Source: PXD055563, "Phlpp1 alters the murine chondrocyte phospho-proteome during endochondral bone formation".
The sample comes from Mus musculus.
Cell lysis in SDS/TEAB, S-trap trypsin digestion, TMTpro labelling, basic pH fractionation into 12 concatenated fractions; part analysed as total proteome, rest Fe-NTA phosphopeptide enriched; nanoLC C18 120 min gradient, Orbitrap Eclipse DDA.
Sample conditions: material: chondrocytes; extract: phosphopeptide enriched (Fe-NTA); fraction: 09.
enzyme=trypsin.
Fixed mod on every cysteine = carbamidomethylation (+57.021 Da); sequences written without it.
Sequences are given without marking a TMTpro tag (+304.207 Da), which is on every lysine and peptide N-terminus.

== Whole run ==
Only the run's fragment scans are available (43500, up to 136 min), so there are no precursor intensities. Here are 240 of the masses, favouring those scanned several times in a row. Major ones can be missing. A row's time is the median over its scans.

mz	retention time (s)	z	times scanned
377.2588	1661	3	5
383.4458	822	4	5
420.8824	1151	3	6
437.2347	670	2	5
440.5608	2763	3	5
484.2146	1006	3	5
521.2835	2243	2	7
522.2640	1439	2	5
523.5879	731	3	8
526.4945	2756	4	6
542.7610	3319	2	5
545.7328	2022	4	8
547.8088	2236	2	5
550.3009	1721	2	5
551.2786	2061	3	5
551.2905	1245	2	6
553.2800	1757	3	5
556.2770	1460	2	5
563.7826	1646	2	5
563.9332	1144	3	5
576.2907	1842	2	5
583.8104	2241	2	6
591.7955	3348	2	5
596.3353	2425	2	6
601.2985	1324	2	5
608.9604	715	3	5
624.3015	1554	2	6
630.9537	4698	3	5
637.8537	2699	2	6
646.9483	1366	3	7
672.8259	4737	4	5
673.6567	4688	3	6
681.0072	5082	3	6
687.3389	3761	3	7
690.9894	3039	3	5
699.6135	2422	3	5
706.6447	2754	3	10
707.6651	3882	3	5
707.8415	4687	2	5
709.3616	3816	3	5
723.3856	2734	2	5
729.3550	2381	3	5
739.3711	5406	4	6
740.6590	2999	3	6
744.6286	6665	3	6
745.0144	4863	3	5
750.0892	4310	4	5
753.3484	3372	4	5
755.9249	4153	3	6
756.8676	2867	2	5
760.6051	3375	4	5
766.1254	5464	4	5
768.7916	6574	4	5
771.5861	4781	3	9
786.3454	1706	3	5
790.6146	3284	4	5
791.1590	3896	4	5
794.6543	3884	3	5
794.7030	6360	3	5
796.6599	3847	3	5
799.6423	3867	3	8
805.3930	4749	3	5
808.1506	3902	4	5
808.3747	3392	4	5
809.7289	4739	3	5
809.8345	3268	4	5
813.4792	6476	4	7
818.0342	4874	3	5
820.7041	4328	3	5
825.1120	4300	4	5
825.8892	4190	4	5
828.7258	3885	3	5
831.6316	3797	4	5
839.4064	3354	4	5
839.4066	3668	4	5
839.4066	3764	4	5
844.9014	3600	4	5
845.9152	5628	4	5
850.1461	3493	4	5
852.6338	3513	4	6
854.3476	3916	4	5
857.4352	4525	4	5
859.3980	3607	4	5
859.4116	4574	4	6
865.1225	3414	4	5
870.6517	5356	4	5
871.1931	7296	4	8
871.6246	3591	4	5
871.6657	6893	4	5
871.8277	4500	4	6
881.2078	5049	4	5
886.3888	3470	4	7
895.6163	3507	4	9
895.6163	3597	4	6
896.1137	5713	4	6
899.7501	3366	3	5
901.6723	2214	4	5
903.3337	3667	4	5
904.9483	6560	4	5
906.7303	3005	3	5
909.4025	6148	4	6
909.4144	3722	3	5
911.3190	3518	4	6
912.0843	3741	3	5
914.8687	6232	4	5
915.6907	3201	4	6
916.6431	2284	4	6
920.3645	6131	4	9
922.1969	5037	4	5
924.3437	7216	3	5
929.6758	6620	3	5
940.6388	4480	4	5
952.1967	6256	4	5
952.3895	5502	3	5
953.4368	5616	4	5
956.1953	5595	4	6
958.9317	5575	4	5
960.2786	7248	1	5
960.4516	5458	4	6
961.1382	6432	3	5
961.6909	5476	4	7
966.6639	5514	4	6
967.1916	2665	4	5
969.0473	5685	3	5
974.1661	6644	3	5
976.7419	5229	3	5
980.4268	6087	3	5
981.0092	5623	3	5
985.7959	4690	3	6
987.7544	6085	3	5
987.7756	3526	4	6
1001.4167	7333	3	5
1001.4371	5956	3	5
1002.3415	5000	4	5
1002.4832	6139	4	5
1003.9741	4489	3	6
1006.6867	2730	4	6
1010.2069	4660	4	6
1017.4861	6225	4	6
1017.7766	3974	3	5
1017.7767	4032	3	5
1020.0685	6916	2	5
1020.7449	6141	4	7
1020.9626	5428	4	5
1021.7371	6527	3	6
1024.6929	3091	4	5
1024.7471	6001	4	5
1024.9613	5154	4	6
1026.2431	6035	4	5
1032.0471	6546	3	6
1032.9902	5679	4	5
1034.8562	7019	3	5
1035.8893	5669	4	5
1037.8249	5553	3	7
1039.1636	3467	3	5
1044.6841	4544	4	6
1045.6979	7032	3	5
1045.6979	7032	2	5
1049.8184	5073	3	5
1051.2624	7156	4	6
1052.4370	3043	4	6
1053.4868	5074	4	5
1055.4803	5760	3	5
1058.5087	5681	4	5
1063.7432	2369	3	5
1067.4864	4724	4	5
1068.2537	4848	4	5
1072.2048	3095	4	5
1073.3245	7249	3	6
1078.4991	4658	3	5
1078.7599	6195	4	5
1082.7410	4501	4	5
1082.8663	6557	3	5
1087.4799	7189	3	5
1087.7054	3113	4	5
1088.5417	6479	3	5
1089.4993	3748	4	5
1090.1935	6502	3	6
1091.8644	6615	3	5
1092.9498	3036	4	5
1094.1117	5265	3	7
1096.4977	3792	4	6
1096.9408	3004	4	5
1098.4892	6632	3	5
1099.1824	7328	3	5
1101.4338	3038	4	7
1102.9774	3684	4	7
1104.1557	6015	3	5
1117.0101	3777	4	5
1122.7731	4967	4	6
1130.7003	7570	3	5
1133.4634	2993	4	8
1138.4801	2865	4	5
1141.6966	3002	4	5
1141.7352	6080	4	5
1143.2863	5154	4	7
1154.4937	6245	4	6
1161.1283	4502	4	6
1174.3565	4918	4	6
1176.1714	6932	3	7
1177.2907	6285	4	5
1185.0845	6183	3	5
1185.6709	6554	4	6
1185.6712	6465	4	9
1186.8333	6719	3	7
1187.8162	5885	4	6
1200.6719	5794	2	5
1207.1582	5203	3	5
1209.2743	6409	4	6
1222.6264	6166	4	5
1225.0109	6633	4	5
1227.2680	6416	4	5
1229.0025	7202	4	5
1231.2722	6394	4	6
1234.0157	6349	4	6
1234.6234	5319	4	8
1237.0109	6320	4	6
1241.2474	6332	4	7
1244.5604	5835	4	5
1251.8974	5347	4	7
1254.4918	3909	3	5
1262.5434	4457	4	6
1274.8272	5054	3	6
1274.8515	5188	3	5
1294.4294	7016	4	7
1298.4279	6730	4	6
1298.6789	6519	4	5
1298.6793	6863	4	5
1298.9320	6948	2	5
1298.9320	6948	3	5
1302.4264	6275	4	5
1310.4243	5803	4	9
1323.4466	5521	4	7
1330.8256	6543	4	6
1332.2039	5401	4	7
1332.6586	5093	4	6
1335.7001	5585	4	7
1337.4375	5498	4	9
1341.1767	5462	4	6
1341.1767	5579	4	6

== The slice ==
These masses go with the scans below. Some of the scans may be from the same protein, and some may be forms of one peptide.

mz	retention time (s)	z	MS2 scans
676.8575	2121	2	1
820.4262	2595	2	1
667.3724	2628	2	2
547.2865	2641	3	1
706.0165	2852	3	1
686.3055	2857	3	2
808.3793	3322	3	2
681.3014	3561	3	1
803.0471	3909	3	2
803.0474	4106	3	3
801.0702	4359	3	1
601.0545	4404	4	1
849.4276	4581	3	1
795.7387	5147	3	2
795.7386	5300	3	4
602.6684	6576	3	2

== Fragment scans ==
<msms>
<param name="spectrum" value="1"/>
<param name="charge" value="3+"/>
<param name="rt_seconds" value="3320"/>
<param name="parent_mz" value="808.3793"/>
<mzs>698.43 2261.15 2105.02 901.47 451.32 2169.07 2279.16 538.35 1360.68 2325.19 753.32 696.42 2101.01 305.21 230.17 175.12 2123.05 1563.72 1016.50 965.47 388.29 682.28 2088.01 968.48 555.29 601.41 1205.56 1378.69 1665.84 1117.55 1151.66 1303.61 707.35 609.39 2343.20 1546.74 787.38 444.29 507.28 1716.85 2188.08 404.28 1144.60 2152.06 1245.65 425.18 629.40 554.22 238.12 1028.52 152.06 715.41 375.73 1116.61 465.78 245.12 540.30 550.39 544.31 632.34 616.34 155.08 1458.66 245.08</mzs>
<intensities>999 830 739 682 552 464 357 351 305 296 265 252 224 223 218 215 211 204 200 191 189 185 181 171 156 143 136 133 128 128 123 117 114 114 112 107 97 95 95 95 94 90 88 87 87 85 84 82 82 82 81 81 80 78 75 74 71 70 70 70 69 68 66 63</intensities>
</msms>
Call: RPAS(ph)PYGETDGEVAM(ox)VTSR
Chance of being right: 85%
Other candidates: RPASPYGET(ph)DGEVAM(ox)VTSR (confidence 5%)
The fragments leave the site open.
Source protein: Transcription factor SOX-5 (Sox5, P35710)
Ion assignments for the first candidate: y1 = 175.12; y2-NH3 = 245.12; tag ion = 305.21; a3 = 601.41; y6-CH4SO = 616.34; b3 = 629.40; b4-H3PO4 = 698.43; y7-CH4SO = 715.41; y9-CH4SO = 901.47; y9 = 965.47; y10-CH4SO = 1016.50; y11-CH4SO = 1117.55; b8-H3PO4 = 1144.60; b9-H3PO4 = 1245.65; y13-CH4SO = 1303.61; b10-H3PO4 = 1360.68; b10 = 1458.66; b12-H3PO4 = 1546.74; y15-CH4SO = 1563.72; b14-H3PO4 = 1716.85

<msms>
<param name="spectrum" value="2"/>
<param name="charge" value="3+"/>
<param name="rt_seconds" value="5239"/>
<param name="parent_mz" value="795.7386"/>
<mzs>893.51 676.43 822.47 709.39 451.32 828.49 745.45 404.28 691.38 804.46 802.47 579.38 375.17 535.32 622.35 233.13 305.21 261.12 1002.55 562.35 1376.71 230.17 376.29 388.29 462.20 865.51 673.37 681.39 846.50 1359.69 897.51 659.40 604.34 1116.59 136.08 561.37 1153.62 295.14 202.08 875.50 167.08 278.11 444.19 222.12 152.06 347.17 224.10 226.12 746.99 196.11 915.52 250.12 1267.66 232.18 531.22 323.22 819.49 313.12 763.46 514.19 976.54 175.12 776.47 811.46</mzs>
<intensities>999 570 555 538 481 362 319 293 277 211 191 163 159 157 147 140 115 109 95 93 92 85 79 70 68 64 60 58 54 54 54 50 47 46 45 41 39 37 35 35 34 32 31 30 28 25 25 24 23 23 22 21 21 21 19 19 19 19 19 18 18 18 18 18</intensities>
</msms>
Call: VMSSLAPYNSSTS(ph)PQK
Chance of being right: 45%
Other candidates: VMSSLAPYNSST(ph)SPQK (confidence 25%); VMSSLAPYNSS(ph)TSPQK (confidence 15%); VMSSLAPYNS(ph)STSPQK (confidence 10%)
The fragments leave the site open.
Source protein: a variant or close relative of Transcription factor SOX-5 (Sox5, P35710)
Ion assignments for the first candidate: imm. Y = 136.08; internal NS = 202.08; internal PQ = 226.12; internal PY-CO = 233.13; internal YN-CO = 250.12; internal PY = 261.12; internal YN = 278.11; tag ion = 305.21; internal PYN = 375.17; a1 = 376.29; b1 = 404.28; y1 = 451.32; internal PYNS = 462.20; b2 = 535.32; y2-H2O = 561.37; y2-NH3 = 562.35; y2 = 579.38; b3-H2O = 604.34; b3 = 622.35; y3-NH3 = 659.40; y3 = 676.43; a4 = 681.39; b4-H2O = 691.38; b4 = 709.39; y4-H3PO4 = 745.45; b5-H2O = 804.46; b5 = 822.47; y5-H3PO4 = 846.50; a6 = 865.51; b6-H2O = 875.50; b6 = 893.51; b8 = 1153.62; b9 = 1267.66

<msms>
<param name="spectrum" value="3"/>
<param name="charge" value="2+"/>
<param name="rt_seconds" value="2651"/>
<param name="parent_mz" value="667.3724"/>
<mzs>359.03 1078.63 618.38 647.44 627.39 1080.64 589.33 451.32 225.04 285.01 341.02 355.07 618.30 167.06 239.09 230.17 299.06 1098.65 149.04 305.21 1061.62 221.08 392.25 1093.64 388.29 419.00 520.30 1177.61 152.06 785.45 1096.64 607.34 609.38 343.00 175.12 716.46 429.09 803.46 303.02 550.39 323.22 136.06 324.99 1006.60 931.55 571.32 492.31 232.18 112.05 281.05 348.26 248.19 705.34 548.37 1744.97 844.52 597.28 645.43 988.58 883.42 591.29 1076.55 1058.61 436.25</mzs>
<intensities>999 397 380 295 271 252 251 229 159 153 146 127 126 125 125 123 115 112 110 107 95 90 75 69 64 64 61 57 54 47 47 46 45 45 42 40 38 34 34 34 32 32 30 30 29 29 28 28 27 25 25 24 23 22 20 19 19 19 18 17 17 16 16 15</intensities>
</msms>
Call: SAGS(ph)VPK
Chance of being right: 98%
Other candidates: none found
Source protein: Cytospin-A (Specc1l, Q2KN98)
Ion assignments: tag ion = 305.21; b1 = 392.25; y1 = 451.32; a3 = 492.31; b3 = 520.30; y2 = 548.37; b4-H3PO4 = 589.33; parent-H3PO4²⁺ = 618.38; y3 = 647.44; y4-H3PO4 = 716.46; b6-H3PO4 = 785.45; y6-H3PO4 = 844.52; b6 = 883.42

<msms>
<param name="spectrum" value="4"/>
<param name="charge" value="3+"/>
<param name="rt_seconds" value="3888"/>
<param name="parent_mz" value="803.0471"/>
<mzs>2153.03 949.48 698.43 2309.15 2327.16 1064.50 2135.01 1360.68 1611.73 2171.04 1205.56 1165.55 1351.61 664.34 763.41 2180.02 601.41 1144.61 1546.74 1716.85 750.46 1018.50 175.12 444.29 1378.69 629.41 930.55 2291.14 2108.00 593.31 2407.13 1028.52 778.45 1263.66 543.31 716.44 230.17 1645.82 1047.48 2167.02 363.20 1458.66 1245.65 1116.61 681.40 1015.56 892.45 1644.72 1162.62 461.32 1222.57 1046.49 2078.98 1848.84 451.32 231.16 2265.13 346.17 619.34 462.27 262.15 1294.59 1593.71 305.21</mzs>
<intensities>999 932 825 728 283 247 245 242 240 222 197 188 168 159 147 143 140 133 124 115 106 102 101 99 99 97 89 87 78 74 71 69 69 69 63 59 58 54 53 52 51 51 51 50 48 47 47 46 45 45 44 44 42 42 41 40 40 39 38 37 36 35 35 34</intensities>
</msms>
Relative to scan 1, the neutral mass is about 16.00 Da lighter. Shared peaks include that scan's b3, b10 and y1. Shifted by that mass: that scan's y9 to 949.48.
Call: RPAS(ph)PYGETDGEVAMVTSR
Chance of being right: 99%
Other candidates: none found
Source protein: Transcription factor SOX-5 (Sox5, P35710)
Ion assignments: y1 = 175.12; b1²⁺ = 231.16; y2 = 262.15; tag ion = 305.21; y3-NH3 = 346.17; y3 = 363.20; b1 = 461.32; y4 = 462.27; y5 = 593.31; a3 = 601.41; b3 = 629.41; y6 = 664.34; b4-H3PO4 = 698.43; y7 = 763.41; y8 = 892.45; y9 = 949.48; b7-H3PO4 = 1015.56; y10-H2O = 1046.49; y10-NH3 = 1047.48; y10 = 1064.50; b8-H3PO4 = 1144.61; y11 = 1165.55; b9-H3PO4 = 1245.65; y12 = 1294.59; y13 = 1351.61; b10-H3PO4 = 1360.68; b10 = 1458.66; b12-H3PO4 = 1546.74; y15-H2O = 1593.71; y15 = 1611.73; b12 = 1644.72; b13-H3PO4 = 1645.82; b14-H3PO4 = 1716.85; y18-H3PO4 = 1848.84; parent = 2407.13

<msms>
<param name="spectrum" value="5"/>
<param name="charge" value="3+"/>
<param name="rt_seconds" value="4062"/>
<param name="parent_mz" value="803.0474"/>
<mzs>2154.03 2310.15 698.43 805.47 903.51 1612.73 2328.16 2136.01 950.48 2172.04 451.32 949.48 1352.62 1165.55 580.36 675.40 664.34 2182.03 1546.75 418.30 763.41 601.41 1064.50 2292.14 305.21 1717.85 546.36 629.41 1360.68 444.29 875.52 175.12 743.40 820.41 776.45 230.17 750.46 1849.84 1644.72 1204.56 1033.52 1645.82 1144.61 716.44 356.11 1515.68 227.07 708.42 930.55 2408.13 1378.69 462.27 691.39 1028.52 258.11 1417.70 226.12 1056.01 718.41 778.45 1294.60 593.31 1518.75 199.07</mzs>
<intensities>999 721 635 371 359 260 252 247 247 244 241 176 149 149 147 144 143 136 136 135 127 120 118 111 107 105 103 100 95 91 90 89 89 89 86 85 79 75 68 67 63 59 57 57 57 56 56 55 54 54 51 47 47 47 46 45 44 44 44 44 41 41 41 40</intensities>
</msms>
Same precursor as scan 4, but 3 min later. Shared peaks include scan 4's y4, y5, y6, y7, y9, y10, y11 and y12.
Call: RPAS(ph)PYGETDGEVAMVTSR
Chance of being right: 98%
Other candidates: none found
Source protein: Transcription factor SOX-5 (Sox5, P35710)
Ion assignments: y1 = 175.12; tag ion = 305.21; y4 = 462.27; y5 = 593.31; a3 = 601.41; b3 = 629.41; y6 = 664.34; b4-H3PO4 = 698.43; y7 = 763.41; y9 = 949.48; y10 = 1064.50; b8-H3PO4 = 1144.61; y11 = 1165.55; y12 = 1294.60; b10-H3PO4 = 1360.68; b11-H3PO4 = 1417.70; b11 = 1515.68; b12-H3PO4 = 1546.75; b12 = 1644.72; b13-H3PO4 = 1645.82

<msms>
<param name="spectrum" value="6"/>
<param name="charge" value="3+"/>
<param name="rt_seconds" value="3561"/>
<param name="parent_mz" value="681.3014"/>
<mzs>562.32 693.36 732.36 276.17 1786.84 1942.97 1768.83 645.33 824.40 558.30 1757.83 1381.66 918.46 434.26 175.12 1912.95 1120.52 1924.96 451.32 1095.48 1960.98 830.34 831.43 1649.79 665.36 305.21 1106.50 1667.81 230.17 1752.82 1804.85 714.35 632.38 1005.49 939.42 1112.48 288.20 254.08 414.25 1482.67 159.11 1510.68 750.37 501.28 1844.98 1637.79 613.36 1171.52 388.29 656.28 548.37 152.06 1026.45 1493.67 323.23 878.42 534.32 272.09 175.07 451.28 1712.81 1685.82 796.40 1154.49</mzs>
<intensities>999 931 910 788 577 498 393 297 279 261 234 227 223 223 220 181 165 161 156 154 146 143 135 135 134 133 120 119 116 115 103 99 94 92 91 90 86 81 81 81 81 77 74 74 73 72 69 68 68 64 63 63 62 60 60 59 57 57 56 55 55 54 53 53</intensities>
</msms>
Call: EQMMN(deam)SSVSSGSGS(ph)LR
Chance of being right: 90%
Other candidates: none found
Source protein: Isoform 3 of Disks large homolog 1 (Dlg1, Q811D0-3) (or a close relative)
Ion assignments: internal SS = 175.07; y1 = 175.12; y2 = 288.20; tag ion = 305.21; y4-H3PO4 = 414.25; b1 = 434.26; y5-H3PO4 = 501.28; a2 = 534.32; y6-H3PO4 = 558.30; b2 = 562.32; y7-H3PO4 = 645.33; y6 = 656.28; a3 = 665.36; b3 = 693.36; y8-H3PO4 = 732.36; a4 = 796.40; b4 = 824.40; y8 = 830.34; y9-H3PO4 = 831.43; y10-H3PO4 = 918.46; b5 = 939.42; y11-H3PO4 = 1005.49; b6 = 1026.45; b7-H2O = 1095.48; y12-H3PO4 = 1120.52

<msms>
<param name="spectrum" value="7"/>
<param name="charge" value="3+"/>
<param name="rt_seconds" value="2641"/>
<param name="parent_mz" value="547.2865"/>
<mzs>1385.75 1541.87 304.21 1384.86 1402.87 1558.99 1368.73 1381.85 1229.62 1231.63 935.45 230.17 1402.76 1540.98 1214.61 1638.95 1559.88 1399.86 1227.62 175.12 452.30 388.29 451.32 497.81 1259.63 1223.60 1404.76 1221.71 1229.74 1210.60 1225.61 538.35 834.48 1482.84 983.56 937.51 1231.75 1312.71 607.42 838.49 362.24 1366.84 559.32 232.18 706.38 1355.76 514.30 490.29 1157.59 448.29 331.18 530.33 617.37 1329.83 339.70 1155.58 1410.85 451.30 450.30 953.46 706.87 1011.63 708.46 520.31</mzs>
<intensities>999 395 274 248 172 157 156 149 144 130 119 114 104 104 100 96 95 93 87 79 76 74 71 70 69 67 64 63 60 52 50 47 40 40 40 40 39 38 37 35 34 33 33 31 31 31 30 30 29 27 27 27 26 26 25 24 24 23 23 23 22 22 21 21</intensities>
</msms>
Call: GQS(ph)FNDKR
Chance of being right: 90%
Other candidates: none found
Source protein: Isoform 3 of Disks large homolog 1 (Dlg1, Q811D0-3)
Ion assignments: y1 = 175.12; y2²⁺ = 304.21; b1 = 362.24; b2 = 490.29; b3-H3PO4 = 559.32; y2 = 607.42; b4-H3PO4 = 706.38; b6-H3PO4 = 935.45; y5 = 983.56

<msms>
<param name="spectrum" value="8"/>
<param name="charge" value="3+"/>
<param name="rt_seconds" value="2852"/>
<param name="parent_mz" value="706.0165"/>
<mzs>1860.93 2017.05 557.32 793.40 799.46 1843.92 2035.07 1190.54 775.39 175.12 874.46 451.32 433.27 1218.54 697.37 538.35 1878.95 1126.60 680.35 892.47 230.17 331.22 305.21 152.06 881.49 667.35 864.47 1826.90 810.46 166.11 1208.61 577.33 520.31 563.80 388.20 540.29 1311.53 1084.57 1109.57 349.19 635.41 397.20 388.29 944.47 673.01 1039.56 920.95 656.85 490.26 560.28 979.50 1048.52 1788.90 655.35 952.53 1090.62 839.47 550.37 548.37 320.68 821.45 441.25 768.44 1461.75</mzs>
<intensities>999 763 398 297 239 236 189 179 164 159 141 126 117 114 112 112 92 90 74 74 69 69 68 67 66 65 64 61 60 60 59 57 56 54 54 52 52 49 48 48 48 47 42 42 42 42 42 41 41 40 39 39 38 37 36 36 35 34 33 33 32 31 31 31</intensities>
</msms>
Call: QSGESVSSAALGT(ph)PERR
Chance of being right: 99%
Other candidates: none found
Source protein: Transcription factor SOX-5 (Sox5, P35710)
Ion assignments: y2²⁺ = 166.11; y1 = 175.12; tag ion = 305.21; y5-H3PO4²⁺ = 320.68; y2 = 331.22; y6-H3PO4²⁺ = 349.19; b1 = 433.27; y8-H3PO4²⁺ = 441.25; b2 = 520.31; y4-NH3 = 540.29; y4 = 557.32; y11-H3PO4²⁺ = 563.80; b3 = 577.33; y13-H3PO4²⁺ = 656.85; y6-H3PO4 = 697.37; b5-H2O = 775.39; b5 = 793.40; y7-H3PO4 = 810.46; a6 = 864.47; b6-H2O = 874.46; y8-H3PO4 = 881.49; b6 = 892.47; y9-H3PO4 = 952.53; b7 = 979.50; y10-H3PO4 = 1039.56; b8-H2O = 1048.52; y11-H3PO4 = 1126.60; b10 = 1208.61; b13-H3PO4 = 1461.75

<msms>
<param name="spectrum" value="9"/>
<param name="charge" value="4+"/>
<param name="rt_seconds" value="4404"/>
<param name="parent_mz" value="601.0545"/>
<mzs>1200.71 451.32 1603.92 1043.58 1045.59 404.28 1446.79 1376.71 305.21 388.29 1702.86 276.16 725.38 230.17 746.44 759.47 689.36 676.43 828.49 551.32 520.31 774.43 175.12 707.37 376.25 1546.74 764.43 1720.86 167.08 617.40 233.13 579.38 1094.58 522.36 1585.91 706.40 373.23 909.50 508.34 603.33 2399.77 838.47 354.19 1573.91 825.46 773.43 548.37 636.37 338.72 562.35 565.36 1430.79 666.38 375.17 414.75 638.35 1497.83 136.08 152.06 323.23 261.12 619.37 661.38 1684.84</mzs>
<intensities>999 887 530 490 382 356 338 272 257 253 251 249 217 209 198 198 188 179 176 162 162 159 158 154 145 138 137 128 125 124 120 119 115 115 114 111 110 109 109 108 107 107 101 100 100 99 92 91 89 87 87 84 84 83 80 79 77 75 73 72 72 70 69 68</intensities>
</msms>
Call: VM(ox)SSLAPYNSSTS(ph)PQK
Chance of being right: 85%
Other candidates: none found
Source protein: a variant or close relative of Transcription factor SOX-5 (Sox5, P35710)
Ion assignments: imm. Y = 136.08; tag ion = 305.21; y3²⁺ = 338.72; y4-H3PO4²⁺ = 373.23; internal PYN = 375.17; b1 = 404.28; y1 = 451.32; b2 = 551.32; y2-NH3 = 562.35; y2 = 579.38; b3 = 638.35; b4-CH4SO = 661.38; y3 = 676.43; b4-H2O = 707.37; b4 = 725.38; b5 = 838.47; b6 = 909.50

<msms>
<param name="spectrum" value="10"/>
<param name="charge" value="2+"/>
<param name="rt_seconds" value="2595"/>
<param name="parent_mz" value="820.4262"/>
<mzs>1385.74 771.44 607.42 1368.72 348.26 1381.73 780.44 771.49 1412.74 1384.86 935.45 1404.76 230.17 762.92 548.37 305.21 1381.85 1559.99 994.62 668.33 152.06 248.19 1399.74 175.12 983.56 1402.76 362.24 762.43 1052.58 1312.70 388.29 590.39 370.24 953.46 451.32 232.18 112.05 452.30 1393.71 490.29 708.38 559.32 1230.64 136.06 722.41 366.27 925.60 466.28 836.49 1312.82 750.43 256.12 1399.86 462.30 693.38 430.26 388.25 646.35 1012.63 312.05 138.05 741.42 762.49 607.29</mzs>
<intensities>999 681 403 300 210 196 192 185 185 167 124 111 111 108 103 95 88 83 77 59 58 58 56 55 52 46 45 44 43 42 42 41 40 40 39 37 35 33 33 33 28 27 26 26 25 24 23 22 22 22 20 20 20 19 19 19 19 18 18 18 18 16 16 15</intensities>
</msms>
Same neutral mass as scan 7, in a different charge state. The peaks in common include scan 7's b1, b2, y1, y2 and y5.
Call: GQS(ph)FNDKR
Chance of being right: 99%
Other candidates: none found
Source protein: Isoform 3 of Disks large homolog 1 (Dlg1, Q811D0-3)
Ion assignments: y1 = 175.12; tag ion = 305.21; b1 = 362.24; a2 = 462.30; b2 = 490.29; b3-H3PO4 = 559.32; y2-NH3 = 590.39; y2 = 607.42; parent-H3PO4²⁺ = 771.44; y4 = 836.49; b6-H3PO4 = 935.45; y5 = 983.56; y6-H3PO4 = 1052.58

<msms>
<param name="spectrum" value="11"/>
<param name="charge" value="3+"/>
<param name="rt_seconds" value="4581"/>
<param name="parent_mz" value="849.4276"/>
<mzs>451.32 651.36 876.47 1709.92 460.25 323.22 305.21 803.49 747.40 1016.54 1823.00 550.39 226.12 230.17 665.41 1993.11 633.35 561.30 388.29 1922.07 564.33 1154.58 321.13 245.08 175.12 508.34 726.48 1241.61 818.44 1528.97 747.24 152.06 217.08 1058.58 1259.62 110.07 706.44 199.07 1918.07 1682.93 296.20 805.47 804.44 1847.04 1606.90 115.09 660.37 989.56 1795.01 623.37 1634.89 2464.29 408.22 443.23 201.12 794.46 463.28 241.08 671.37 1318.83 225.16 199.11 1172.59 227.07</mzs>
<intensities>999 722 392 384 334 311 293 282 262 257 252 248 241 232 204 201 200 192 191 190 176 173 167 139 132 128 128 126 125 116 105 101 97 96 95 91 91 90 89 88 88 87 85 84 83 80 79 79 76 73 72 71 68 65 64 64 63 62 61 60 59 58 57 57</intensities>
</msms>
Call: GTTSPQLSLSSS(ph)PTASVTPSTR
Chance of being right: 70%
Other candidates: GTTSPQLSLSS(ph)SPTASVTPSTR (confidence 10%); GTTSPQLS(ph)LSSSPTASVTPSTR (confidence 5%); GTTSPQLSLS(ph)SSPTASVTPSTR (confidence 5%)
The fragments leave the site open.
Source protein: Cytospin-A (Specc1l, Q2KN98)
Ion assignments for the first candidate: y1 = 175.12; tag ion = 305.21; y4-NH3 = 443.23; y4 = 460.25; b2 = 463.28; y5 = 561.30; b3 = 564.33; a4 = 623.37; b4-H2O = 633.35; b4 = 651.36; y6 = 660.37; y7 = 747.40; y8 = 818.44; b6 = 876.47; b7 = 989.56; y10 = 1016.54; b8-H2O = 1058.58; y12-H3PO4 = 1172.59; y13-H3PO4 = 1259.62

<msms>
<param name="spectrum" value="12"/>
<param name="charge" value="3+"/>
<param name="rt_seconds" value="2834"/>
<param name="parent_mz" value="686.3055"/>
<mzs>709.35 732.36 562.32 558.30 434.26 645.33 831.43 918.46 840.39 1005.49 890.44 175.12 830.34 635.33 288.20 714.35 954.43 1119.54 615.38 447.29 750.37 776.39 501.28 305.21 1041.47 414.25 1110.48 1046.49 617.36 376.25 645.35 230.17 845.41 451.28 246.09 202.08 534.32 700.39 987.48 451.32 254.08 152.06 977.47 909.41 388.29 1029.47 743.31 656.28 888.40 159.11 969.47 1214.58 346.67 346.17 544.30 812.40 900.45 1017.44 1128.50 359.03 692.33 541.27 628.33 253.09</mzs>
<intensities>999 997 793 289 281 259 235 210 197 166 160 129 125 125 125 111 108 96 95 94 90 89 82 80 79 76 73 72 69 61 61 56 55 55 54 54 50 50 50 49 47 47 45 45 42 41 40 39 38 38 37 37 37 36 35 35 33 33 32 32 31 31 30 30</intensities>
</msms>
Against scan 6, this peptide measures about 15.01 Da heavier. Recurring here: that scan's b1, b2, y1, y2, y6 and y8. Moved by the same mass: scan 6's b5 to 954.43, b6 to 1041.47.
Call: EQM(ox)MNSSVSSGSGS(ph)LR
Chance of being right: 90%
Other candidates: EQM(ox)MNSSVSSGS(ph)GSLR (confidence 5%)
The fragments leave the site open.
Source protein: Isoform 3 of Disks large homolog 1 (Dlg1, Q811D0-3) (or a close relative)
Ion assignments for the first candidate: y1 = 175.12; internal NS = 202.08; internal MN = 246.09; y2 = 288.20; tag ion = 305.21; y4-H3PO4 = 414.25; b1 = 434.26; y5-H3PO4 = 501.28; a2 = 534.32; b2-H2O = 544.30; y6-H3PO4 = 558.30; b2 = 562.32; y7-H3PO4 = 645.33; b3-CH4SO = 645.35; y6 = 656.28; b3-NH3 = 692.33; b3 = 709.35; y8-H3PO4 = 732.36; y7 = 743.31; b4-CH4SO = 776.39; a4 = 812.40; y8 = 830.34; y9-H3PO4 = 831.43; b4 = 840.39; b5-CH4SO = 890.44; y10-H3PO4 = 918.46; b5 = 954.43; b6-CH4SO = 977.47; y11-H3PO4 = 1005.49; b6 = 1041.47; b7-H2O = 1110.48; y12-H3PO4 = 1119.54; b7 = 1128.50

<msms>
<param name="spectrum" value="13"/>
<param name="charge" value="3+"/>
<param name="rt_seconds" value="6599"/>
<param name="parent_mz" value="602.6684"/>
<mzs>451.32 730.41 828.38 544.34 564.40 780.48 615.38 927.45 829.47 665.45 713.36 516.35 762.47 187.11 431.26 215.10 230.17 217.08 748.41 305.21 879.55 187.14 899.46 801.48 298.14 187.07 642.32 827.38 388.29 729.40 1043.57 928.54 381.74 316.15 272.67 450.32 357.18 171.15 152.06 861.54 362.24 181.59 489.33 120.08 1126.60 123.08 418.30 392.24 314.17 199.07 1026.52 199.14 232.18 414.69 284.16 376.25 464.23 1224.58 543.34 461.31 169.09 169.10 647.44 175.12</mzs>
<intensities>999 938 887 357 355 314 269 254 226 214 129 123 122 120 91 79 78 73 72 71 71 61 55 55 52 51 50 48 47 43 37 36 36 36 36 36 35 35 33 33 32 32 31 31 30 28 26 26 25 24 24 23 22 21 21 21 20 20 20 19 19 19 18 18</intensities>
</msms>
Call: GS(ph)LADVVDTLK
Chance of being right: 99%
Other candidates: none found
Source protein: Transcription factor SOX-5 (Sox5, P35710) (or a close relative)
Ion assignments: internal VV-CO = 171.15; internal AD = 187.07; internal DV-CO = 187.11; internal DT-H2O = 199.07; internal VV = 199.14; internal DV = 215.10; internal DT = 217.08; internal VDT-H2O = 298.14; tag ion = 305.21; internal DVV = 314.17; internal VDT = 316.15; b1 = 362.24; y4-H2O²⁺ = 381.74; b2-H3PO4 = 431.26; y1 = 451.32; b3-H3PO4 = 544.34; y2 = 564.40; b4-H3PO4 = 615.38; b3 = 642.32; y3-H2O = 647.44; y3 = 665.45; b4 = 713.36; b5-H3PO4 = 730.41; y4-H2O = 762.47; y4 = 780.48; b5 = 828.38; b6-H3PO4 = 829.47; y5-H2O = 861.54; y5 = 879.55; a6 = 899.46; b6 = 927.45; b7-H3PO4 = 928.54; b7 = 1026.52; b8-H3PO4 = 1043.57; b9-H2O = 1224.58

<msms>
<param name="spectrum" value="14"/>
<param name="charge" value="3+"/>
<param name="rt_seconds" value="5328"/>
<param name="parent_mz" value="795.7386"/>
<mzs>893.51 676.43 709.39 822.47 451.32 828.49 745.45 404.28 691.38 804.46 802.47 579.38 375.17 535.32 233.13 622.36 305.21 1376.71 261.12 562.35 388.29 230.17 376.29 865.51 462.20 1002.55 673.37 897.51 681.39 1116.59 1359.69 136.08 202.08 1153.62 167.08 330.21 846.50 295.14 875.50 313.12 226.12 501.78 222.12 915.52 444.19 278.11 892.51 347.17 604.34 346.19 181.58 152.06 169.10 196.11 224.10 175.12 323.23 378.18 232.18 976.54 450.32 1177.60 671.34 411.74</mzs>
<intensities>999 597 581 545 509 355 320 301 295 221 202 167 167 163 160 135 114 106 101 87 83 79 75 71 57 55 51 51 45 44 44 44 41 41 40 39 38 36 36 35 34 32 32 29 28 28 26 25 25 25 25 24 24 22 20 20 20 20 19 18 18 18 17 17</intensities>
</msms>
Against scan 9, the neutral mass is about 15.99 Da lighter. Shared peaks include scan 9's b1, y1, y2 and y3. Shifted by that mass: that scan's b2 to 535.32, b3 to 622.36, b4 to 709.39, b5 to 822.47, b6 to 893.51.
Call: VMSSLAPYNSSTS(ph)PQK
Chance of being right: 95%
Other candidates: none found
Source protein: a variant or close relative of Transcription factor SOX-5 (Sox5, P35710)
Ion assignments: imm. Y = 136.08; internal AP = 169.10; internal NS = 202.08; internal PQ = 226.12; internal PY-CO = 233.13; internal PY = 261.12; internal YN = 278.11; tag ion = 305.21; y3-NH3²⁺ = 330.21; internal PYN = 375.17; a1 = 376.29; b1 = 404.28; y1 = 451.32; internal PYNS = 462.20; b2 = 535.32; y2-NH3 = 562.35; y2 = 579.38; b3-H2O = 604.34; b3 = 622.36; y3 = 676.43; a4 = 681.39; b4-H2O = 691.38; b4 = 709.39; y4-H3PO4 = 745.45; b5-H2O = 804.46; b5 = 822.47; y5-H3PO4 = 846.50; a6 = 865.51; b6-H2O = 875.50; b6 = 893.51; b8 = 1153.62

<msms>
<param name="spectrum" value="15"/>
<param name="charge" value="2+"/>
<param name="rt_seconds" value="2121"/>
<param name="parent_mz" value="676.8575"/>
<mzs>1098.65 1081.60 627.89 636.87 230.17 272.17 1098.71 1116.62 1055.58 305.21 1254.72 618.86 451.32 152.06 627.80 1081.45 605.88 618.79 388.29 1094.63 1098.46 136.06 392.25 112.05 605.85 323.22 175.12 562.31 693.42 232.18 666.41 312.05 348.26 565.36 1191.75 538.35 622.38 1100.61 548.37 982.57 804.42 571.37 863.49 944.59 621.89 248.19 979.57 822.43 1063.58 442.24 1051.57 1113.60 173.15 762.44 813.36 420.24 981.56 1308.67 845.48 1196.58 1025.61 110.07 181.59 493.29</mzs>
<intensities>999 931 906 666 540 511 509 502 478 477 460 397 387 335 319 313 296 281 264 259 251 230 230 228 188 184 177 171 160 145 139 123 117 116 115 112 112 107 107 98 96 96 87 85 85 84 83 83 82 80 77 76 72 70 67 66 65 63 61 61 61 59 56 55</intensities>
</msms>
Call: STS(ph)AGNK
Chance of being right: 90%
Other candidates: none found
Source protein: Cytospin-A (Specc1l, Q2KN98)
Ion assignments: tag ion = 305.21; b1 = 392.25; y1 = 451.32; b2 = 493.29; b3-H3PO4 = 562.31; y2 = 565.36; y3 = 622.38; y4 = 693.42; y5-H3PO4 = 762.44; b6-H3PO4 = 804.42; y6-H3PO4 = 863.49

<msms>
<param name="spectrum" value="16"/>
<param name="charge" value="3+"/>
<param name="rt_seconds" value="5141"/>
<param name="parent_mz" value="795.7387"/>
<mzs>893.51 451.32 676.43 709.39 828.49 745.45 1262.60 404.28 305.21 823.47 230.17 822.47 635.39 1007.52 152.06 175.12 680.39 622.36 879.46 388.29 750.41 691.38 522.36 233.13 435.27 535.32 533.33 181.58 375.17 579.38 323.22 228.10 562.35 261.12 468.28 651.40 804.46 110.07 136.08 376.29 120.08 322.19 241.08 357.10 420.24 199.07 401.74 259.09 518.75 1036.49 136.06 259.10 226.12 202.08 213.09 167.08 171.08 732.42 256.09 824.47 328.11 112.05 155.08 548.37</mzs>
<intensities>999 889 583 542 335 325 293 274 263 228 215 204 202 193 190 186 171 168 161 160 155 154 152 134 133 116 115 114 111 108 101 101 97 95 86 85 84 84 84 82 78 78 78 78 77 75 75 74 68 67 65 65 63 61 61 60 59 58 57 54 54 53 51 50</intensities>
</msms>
Same precursor as scan 14, but 3 min earlier. Recurring here: that scan's b2, b3, b4, b5, b6, y1, y2 and y3.
Call: VMSSLAPYNSSTS(ph)PQK
Chance of being right: 90%
Other candidates: none found
Source protein: a variant or close relative of Transcription factor SOX-5 (Sox5, P35710)
Ion assignments: imm. Y = 136.08; internal NS = 202.08; internal PQ = 226.12; internal PY-CO = 233.13; internal PY = 261.12; tag ion = 305.21; internal PYN = 375.17; a1 = 376.29; b1 = 404.28; y1 = 451.32; b2 = 535.32; y2-NH3 = 562.35; y2 = 579.38; b3 = 622.36; y3 = 676.43; b4-H2O = 691.38; b4 = 709.39; y4-H3PO4 = 745.45; b5-H2O = 804.46; b5 = 822.47; b6 = 893.51

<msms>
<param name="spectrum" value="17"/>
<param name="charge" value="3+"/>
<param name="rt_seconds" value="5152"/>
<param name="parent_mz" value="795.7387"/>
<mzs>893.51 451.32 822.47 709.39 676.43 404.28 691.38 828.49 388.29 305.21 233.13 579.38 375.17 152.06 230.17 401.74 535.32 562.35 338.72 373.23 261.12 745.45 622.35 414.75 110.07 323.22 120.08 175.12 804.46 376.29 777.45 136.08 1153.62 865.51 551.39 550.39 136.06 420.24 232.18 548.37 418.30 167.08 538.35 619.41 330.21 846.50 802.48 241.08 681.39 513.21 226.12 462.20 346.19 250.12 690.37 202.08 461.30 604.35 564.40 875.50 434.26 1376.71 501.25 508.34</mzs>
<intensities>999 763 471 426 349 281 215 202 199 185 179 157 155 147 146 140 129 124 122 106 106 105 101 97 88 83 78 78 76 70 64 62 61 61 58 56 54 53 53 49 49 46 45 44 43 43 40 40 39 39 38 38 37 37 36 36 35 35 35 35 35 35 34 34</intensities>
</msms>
The same precursor as scan 16 and at about the same time. Shared peaks include that scan's b2, b3, b4, b5, b6, y1, y2 and y3.
Call: VMSSLAPYNSSTS(ph)PQK
Chance of being right: 98%
Other candidates: none found
Source protein: a variant or close relative of Transcription factor SOX-5 (Sox5, P35710)
Ion assignments: imm. Y = 136.08; internal NS = 202.08; internal PQ = 226.12; internal PY-CO = 233.13; internal PY = 261.12; tag ion = 305.21; y3-NH3²⁺ = 330.21; y3²⁺ = 338.72; y4-H3PO4²⁺ = 373.23; internal PYN = 375.17; a1 = 376.29; b1 = 404.28; y1 = 451.32; internal PYNS = 462.20; b2 = 535.32; y2-NH3 = 562.35; y2 = 579.38; b3-H2O = 604.35; b3 = 622.35; y3 = 676.43; a4 = 681.39; b4-H2O = 691.38; b4 = 709.39; y4-H3PO4 = 745.45; b5-H2O = 804.46; b5 = 822.47; y5-H3PO4 = 846.50; a6 = 865.51; b6-H2O = 875.50; b6 = 893.51; b8 = 1153.62

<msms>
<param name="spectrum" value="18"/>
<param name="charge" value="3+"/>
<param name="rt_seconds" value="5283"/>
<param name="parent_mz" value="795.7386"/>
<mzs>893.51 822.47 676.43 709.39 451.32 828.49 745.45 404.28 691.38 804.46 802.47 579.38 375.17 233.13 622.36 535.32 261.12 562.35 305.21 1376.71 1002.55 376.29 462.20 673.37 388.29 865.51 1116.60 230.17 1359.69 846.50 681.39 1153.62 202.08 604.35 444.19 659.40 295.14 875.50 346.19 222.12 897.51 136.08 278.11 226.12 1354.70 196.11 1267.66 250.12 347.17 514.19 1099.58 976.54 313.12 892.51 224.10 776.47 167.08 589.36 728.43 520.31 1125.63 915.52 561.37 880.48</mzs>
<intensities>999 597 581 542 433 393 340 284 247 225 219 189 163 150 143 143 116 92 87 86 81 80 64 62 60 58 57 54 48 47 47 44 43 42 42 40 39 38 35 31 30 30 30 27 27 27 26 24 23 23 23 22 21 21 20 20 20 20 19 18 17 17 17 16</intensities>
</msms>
Same precursor as scan 14. The peaks in common include that scan's b3, b4, b5, b6, b8, y1, y2 and y3.
Call: VMSSLAPYNSSTS(ph)PQK
Chance of being right: 95%
Other candidates: none found
Source protein: a variant or close relative of Transcription factor SOX-5 (Sox5, P35710)
Ion assignments: imm. Y = 136.08; internal NS = 202.08; internal PQ = 226.12; internal PY-CO = 233.13; internal YN-CO = 250.12; internal PY = 261.12; internal YN = 278.11; tag ion = 305.21; internal PYN = 375.17; a1 = 376.29; b1 = 404.28; y1 = 451.32; internal PYNS = 462.20; b2 = 535.32; y2-H2O = 561.37; y2-NH3 = 562.35; y2 = 579.38; b3-H2O = 604.35; b3 = 622.36; y3-NH3 = 659.40; y3 = 676.43; a4 = 681.39; b4-H2O = 691.38; b4 = 709.39; y4-H3PO4 = 745.45; b5-H2O = 804.46; b5 = 822.47; y5-H3PO4 = 846.50; a6 = 865.51; b6-H2O = 875.50; b6 = 893.51; a8 = 1125.63; b8 = 1153.62; b9 = 1267.66; b10 = 1354.70

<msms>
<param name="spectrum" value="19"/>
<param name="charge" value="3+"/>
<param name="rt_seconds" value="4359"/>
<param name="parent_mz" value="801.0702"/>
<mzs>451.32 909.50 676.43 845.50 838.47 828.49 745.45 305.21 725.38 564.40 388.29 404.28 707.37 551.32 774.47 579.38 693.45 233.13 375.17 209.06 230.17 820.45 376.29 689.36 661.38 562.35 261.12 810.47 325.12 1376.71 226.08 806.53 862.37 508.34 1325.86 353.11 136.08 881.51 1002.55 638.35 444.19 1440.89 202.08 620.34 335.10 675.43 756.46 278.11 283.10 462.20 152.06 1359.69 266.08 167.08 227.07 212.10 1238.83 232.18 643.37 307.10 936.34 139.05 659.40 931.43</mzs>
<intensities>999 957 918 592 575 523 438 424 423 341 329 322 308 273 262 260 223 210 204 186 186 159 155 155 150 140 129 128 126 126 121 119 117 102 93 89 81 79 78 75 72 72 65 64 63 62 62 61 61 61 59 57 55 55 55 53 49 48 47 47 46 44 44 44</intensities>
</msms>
Same neutral mass as scan 9, in a different charge state. Shared peaks include that scan's b2, b3, b4, b5, b6, y1, y2 and y3.
Call: VM(ox)SSLAPYNSSTS(ph)PQK
Chance of being right: 90%
Other candidates: none found
Source protein: a variant or close relative of Transcription factor SOX-5 (Sox5, P35710)
Ion assignments: imm. Y = 136.08; internal NS = 202.08; internal PY-CO = 233.13; internal PY = 261.12; internal YN = 278.11; tag ion = 305.21; internal PYN = 375.17; a1 = 376.29; b1 = 404.28; y1 = 451.32; internal PYNS = 462.20; b2 = 551.32; y2-NH3 = 562.35; y2 = 579.38; b3-H2O = 620.34; b3 = 638.35; y3-NH3 = 659.40; b4-CH4SO = 661.38; y3 = 676.43; b4-H2O = 707.37; b4 = 725.38; y4-H3PO4 = 745.45; b5-CH4SO = 774.47; a5 = 810.47; b5-H2O = 820.45; b5 = 838.47; b6-CH4SO = 845.50; a6 = 881.51; b6 = 909.50

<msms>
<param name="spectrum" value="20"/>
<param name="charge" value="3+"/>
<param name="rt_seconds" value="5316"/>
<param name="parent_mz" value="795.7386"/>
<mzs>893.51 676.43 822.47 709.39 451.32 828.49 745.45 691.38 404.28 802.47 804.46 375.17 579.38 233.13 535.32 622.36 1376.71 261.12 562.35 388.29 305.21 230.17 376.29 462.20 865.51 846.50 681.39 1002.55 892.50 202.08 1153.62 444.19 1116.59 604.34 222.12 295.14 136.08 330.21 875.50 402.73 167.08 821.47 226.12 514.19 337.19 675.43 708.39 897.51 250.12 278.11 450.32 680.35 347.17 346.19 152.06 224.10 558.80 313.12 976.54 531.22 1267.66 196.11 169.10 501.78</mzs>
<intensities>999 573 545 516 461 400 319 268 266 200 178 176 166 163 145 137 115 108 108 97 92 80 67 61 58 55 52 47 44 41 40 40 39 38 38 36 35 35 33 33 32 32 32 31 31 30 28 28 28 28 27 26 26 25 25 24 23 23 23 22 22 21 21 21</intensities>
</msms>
Same precursor as scan 14 and at about the same time. Shared peaks include that scan's b3, b4, b5, b6, b8, y1, y2 and y3.
Call: VMSSLAPYNSSTS(ph)PQK
Chance of being right: 95%
Other candidates: none found
Source protein: a variant or close relative of Transcription factor SOX-5 (Sox5, P35710)
Ion assignments: imm. Y = 136.08; internal AP = 169.10; internal NS = 202.08; internal PQ = 226.12; internal PY-CO = 233.13; internal YN-CO = 250.12; internal PY = 261.12; internal YN = 278.11; tag ion = 305.21; y3-NH3²⁺ = 330.21; internal PYN = 375.17; a1 = 376.29; b1 = 404.28; y1 = 451.32; internal PYNS = 462.20; b2 = 535.32; y2-NH3 = 562.35; y2 = 579.38; b3-H2O = 604.34; b3 = 622.36; y3 = 676.43; a4 = 681.39; b4-H2O = 691.38; b4 = 709.39; y4-H3PO4 = 745.45; b5-H2O = 804.46; b5 = 822.47; y5-H3PO4 = 846.50; a6 = 865.51; b6-H2O = 875.50; b6 = 893.51; b8 = 1153.62; b9 = 1267.66

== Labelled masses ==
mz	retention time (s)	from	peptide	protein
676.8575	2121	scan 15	STS(ph)AGNK	Specc1l
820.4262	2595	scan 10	GQS(ph)FNDKR	Dlg1
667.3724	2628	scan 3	SAGS(ph)VPK	Specc1l
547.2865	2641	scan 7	GQS(ph)FNDKR	Dlg1
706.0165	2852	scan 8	QSGESVSSAALGT(ph)PERR	Sox5
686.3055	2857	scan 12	EQM(ox)MNSSVSSGSGS(ph)LR (site uncertain)	Dlg1 (or a close relative)
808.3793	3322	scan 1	RPAS(ph)PYGETDGEVAM(ox)VTSR (site uncertain)	Sox5
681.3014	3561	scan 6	EQMMN(deam)SSVSSGSGS(ph)LR	Dlg1 (or a close relative)
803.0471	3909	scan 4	RPAS(ph)PYGETDGEVAMVTSR	Sox5
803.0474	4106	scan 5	RPAS(ph)PYGETDGEVAMVTSR	Sox5
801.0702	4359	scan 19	VM(ox)SSLAPYNSSTS(ph)PQK	a variant or close relative of Sox5
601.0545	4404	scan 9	VM(ox)SSLAPYNSSTS(ph)PQK	a variant or close relative of Sox5
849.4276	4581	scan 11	GTTSPQLSLSSS(ph)PTASVTPSTR (site uncertain)	Specc1l
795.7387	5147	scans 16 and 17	VMSSLAPYNSSTS(ph)PQK	a variant or close relative of Sox5
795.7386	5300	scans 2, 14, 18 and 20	VMSSLAPYNSSTS(ph)PQK	a variant or close relative of Sox5
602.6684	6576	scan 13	GS(ph)LADVVDTLK	Sox5 (or a close relative)

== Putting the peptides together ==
- Scans 1, 2, 4, 5, 8, 9, 13, 14, 16, 17, 18, 19 and 20: 4 peptides of Transcription factor SOX-5 (Sox5, P35710) or of its close relatives.
- Scans 3, 11 and 15: 3 peptides of Cytospin-A (Specc1l, Q2KN98). These scans cover residues 7-13, 111-117 and 971-992 of its 1118 residues.
- Scans 6, 7, 10 and 12: 2 peptides of Isoform 3 of Disks large homolog 1 (Dlg1, Q811D0-3). These scans cover residues 562-577 and 669-676 of its 927 residues. 1 of the peptides could also come from a close relative.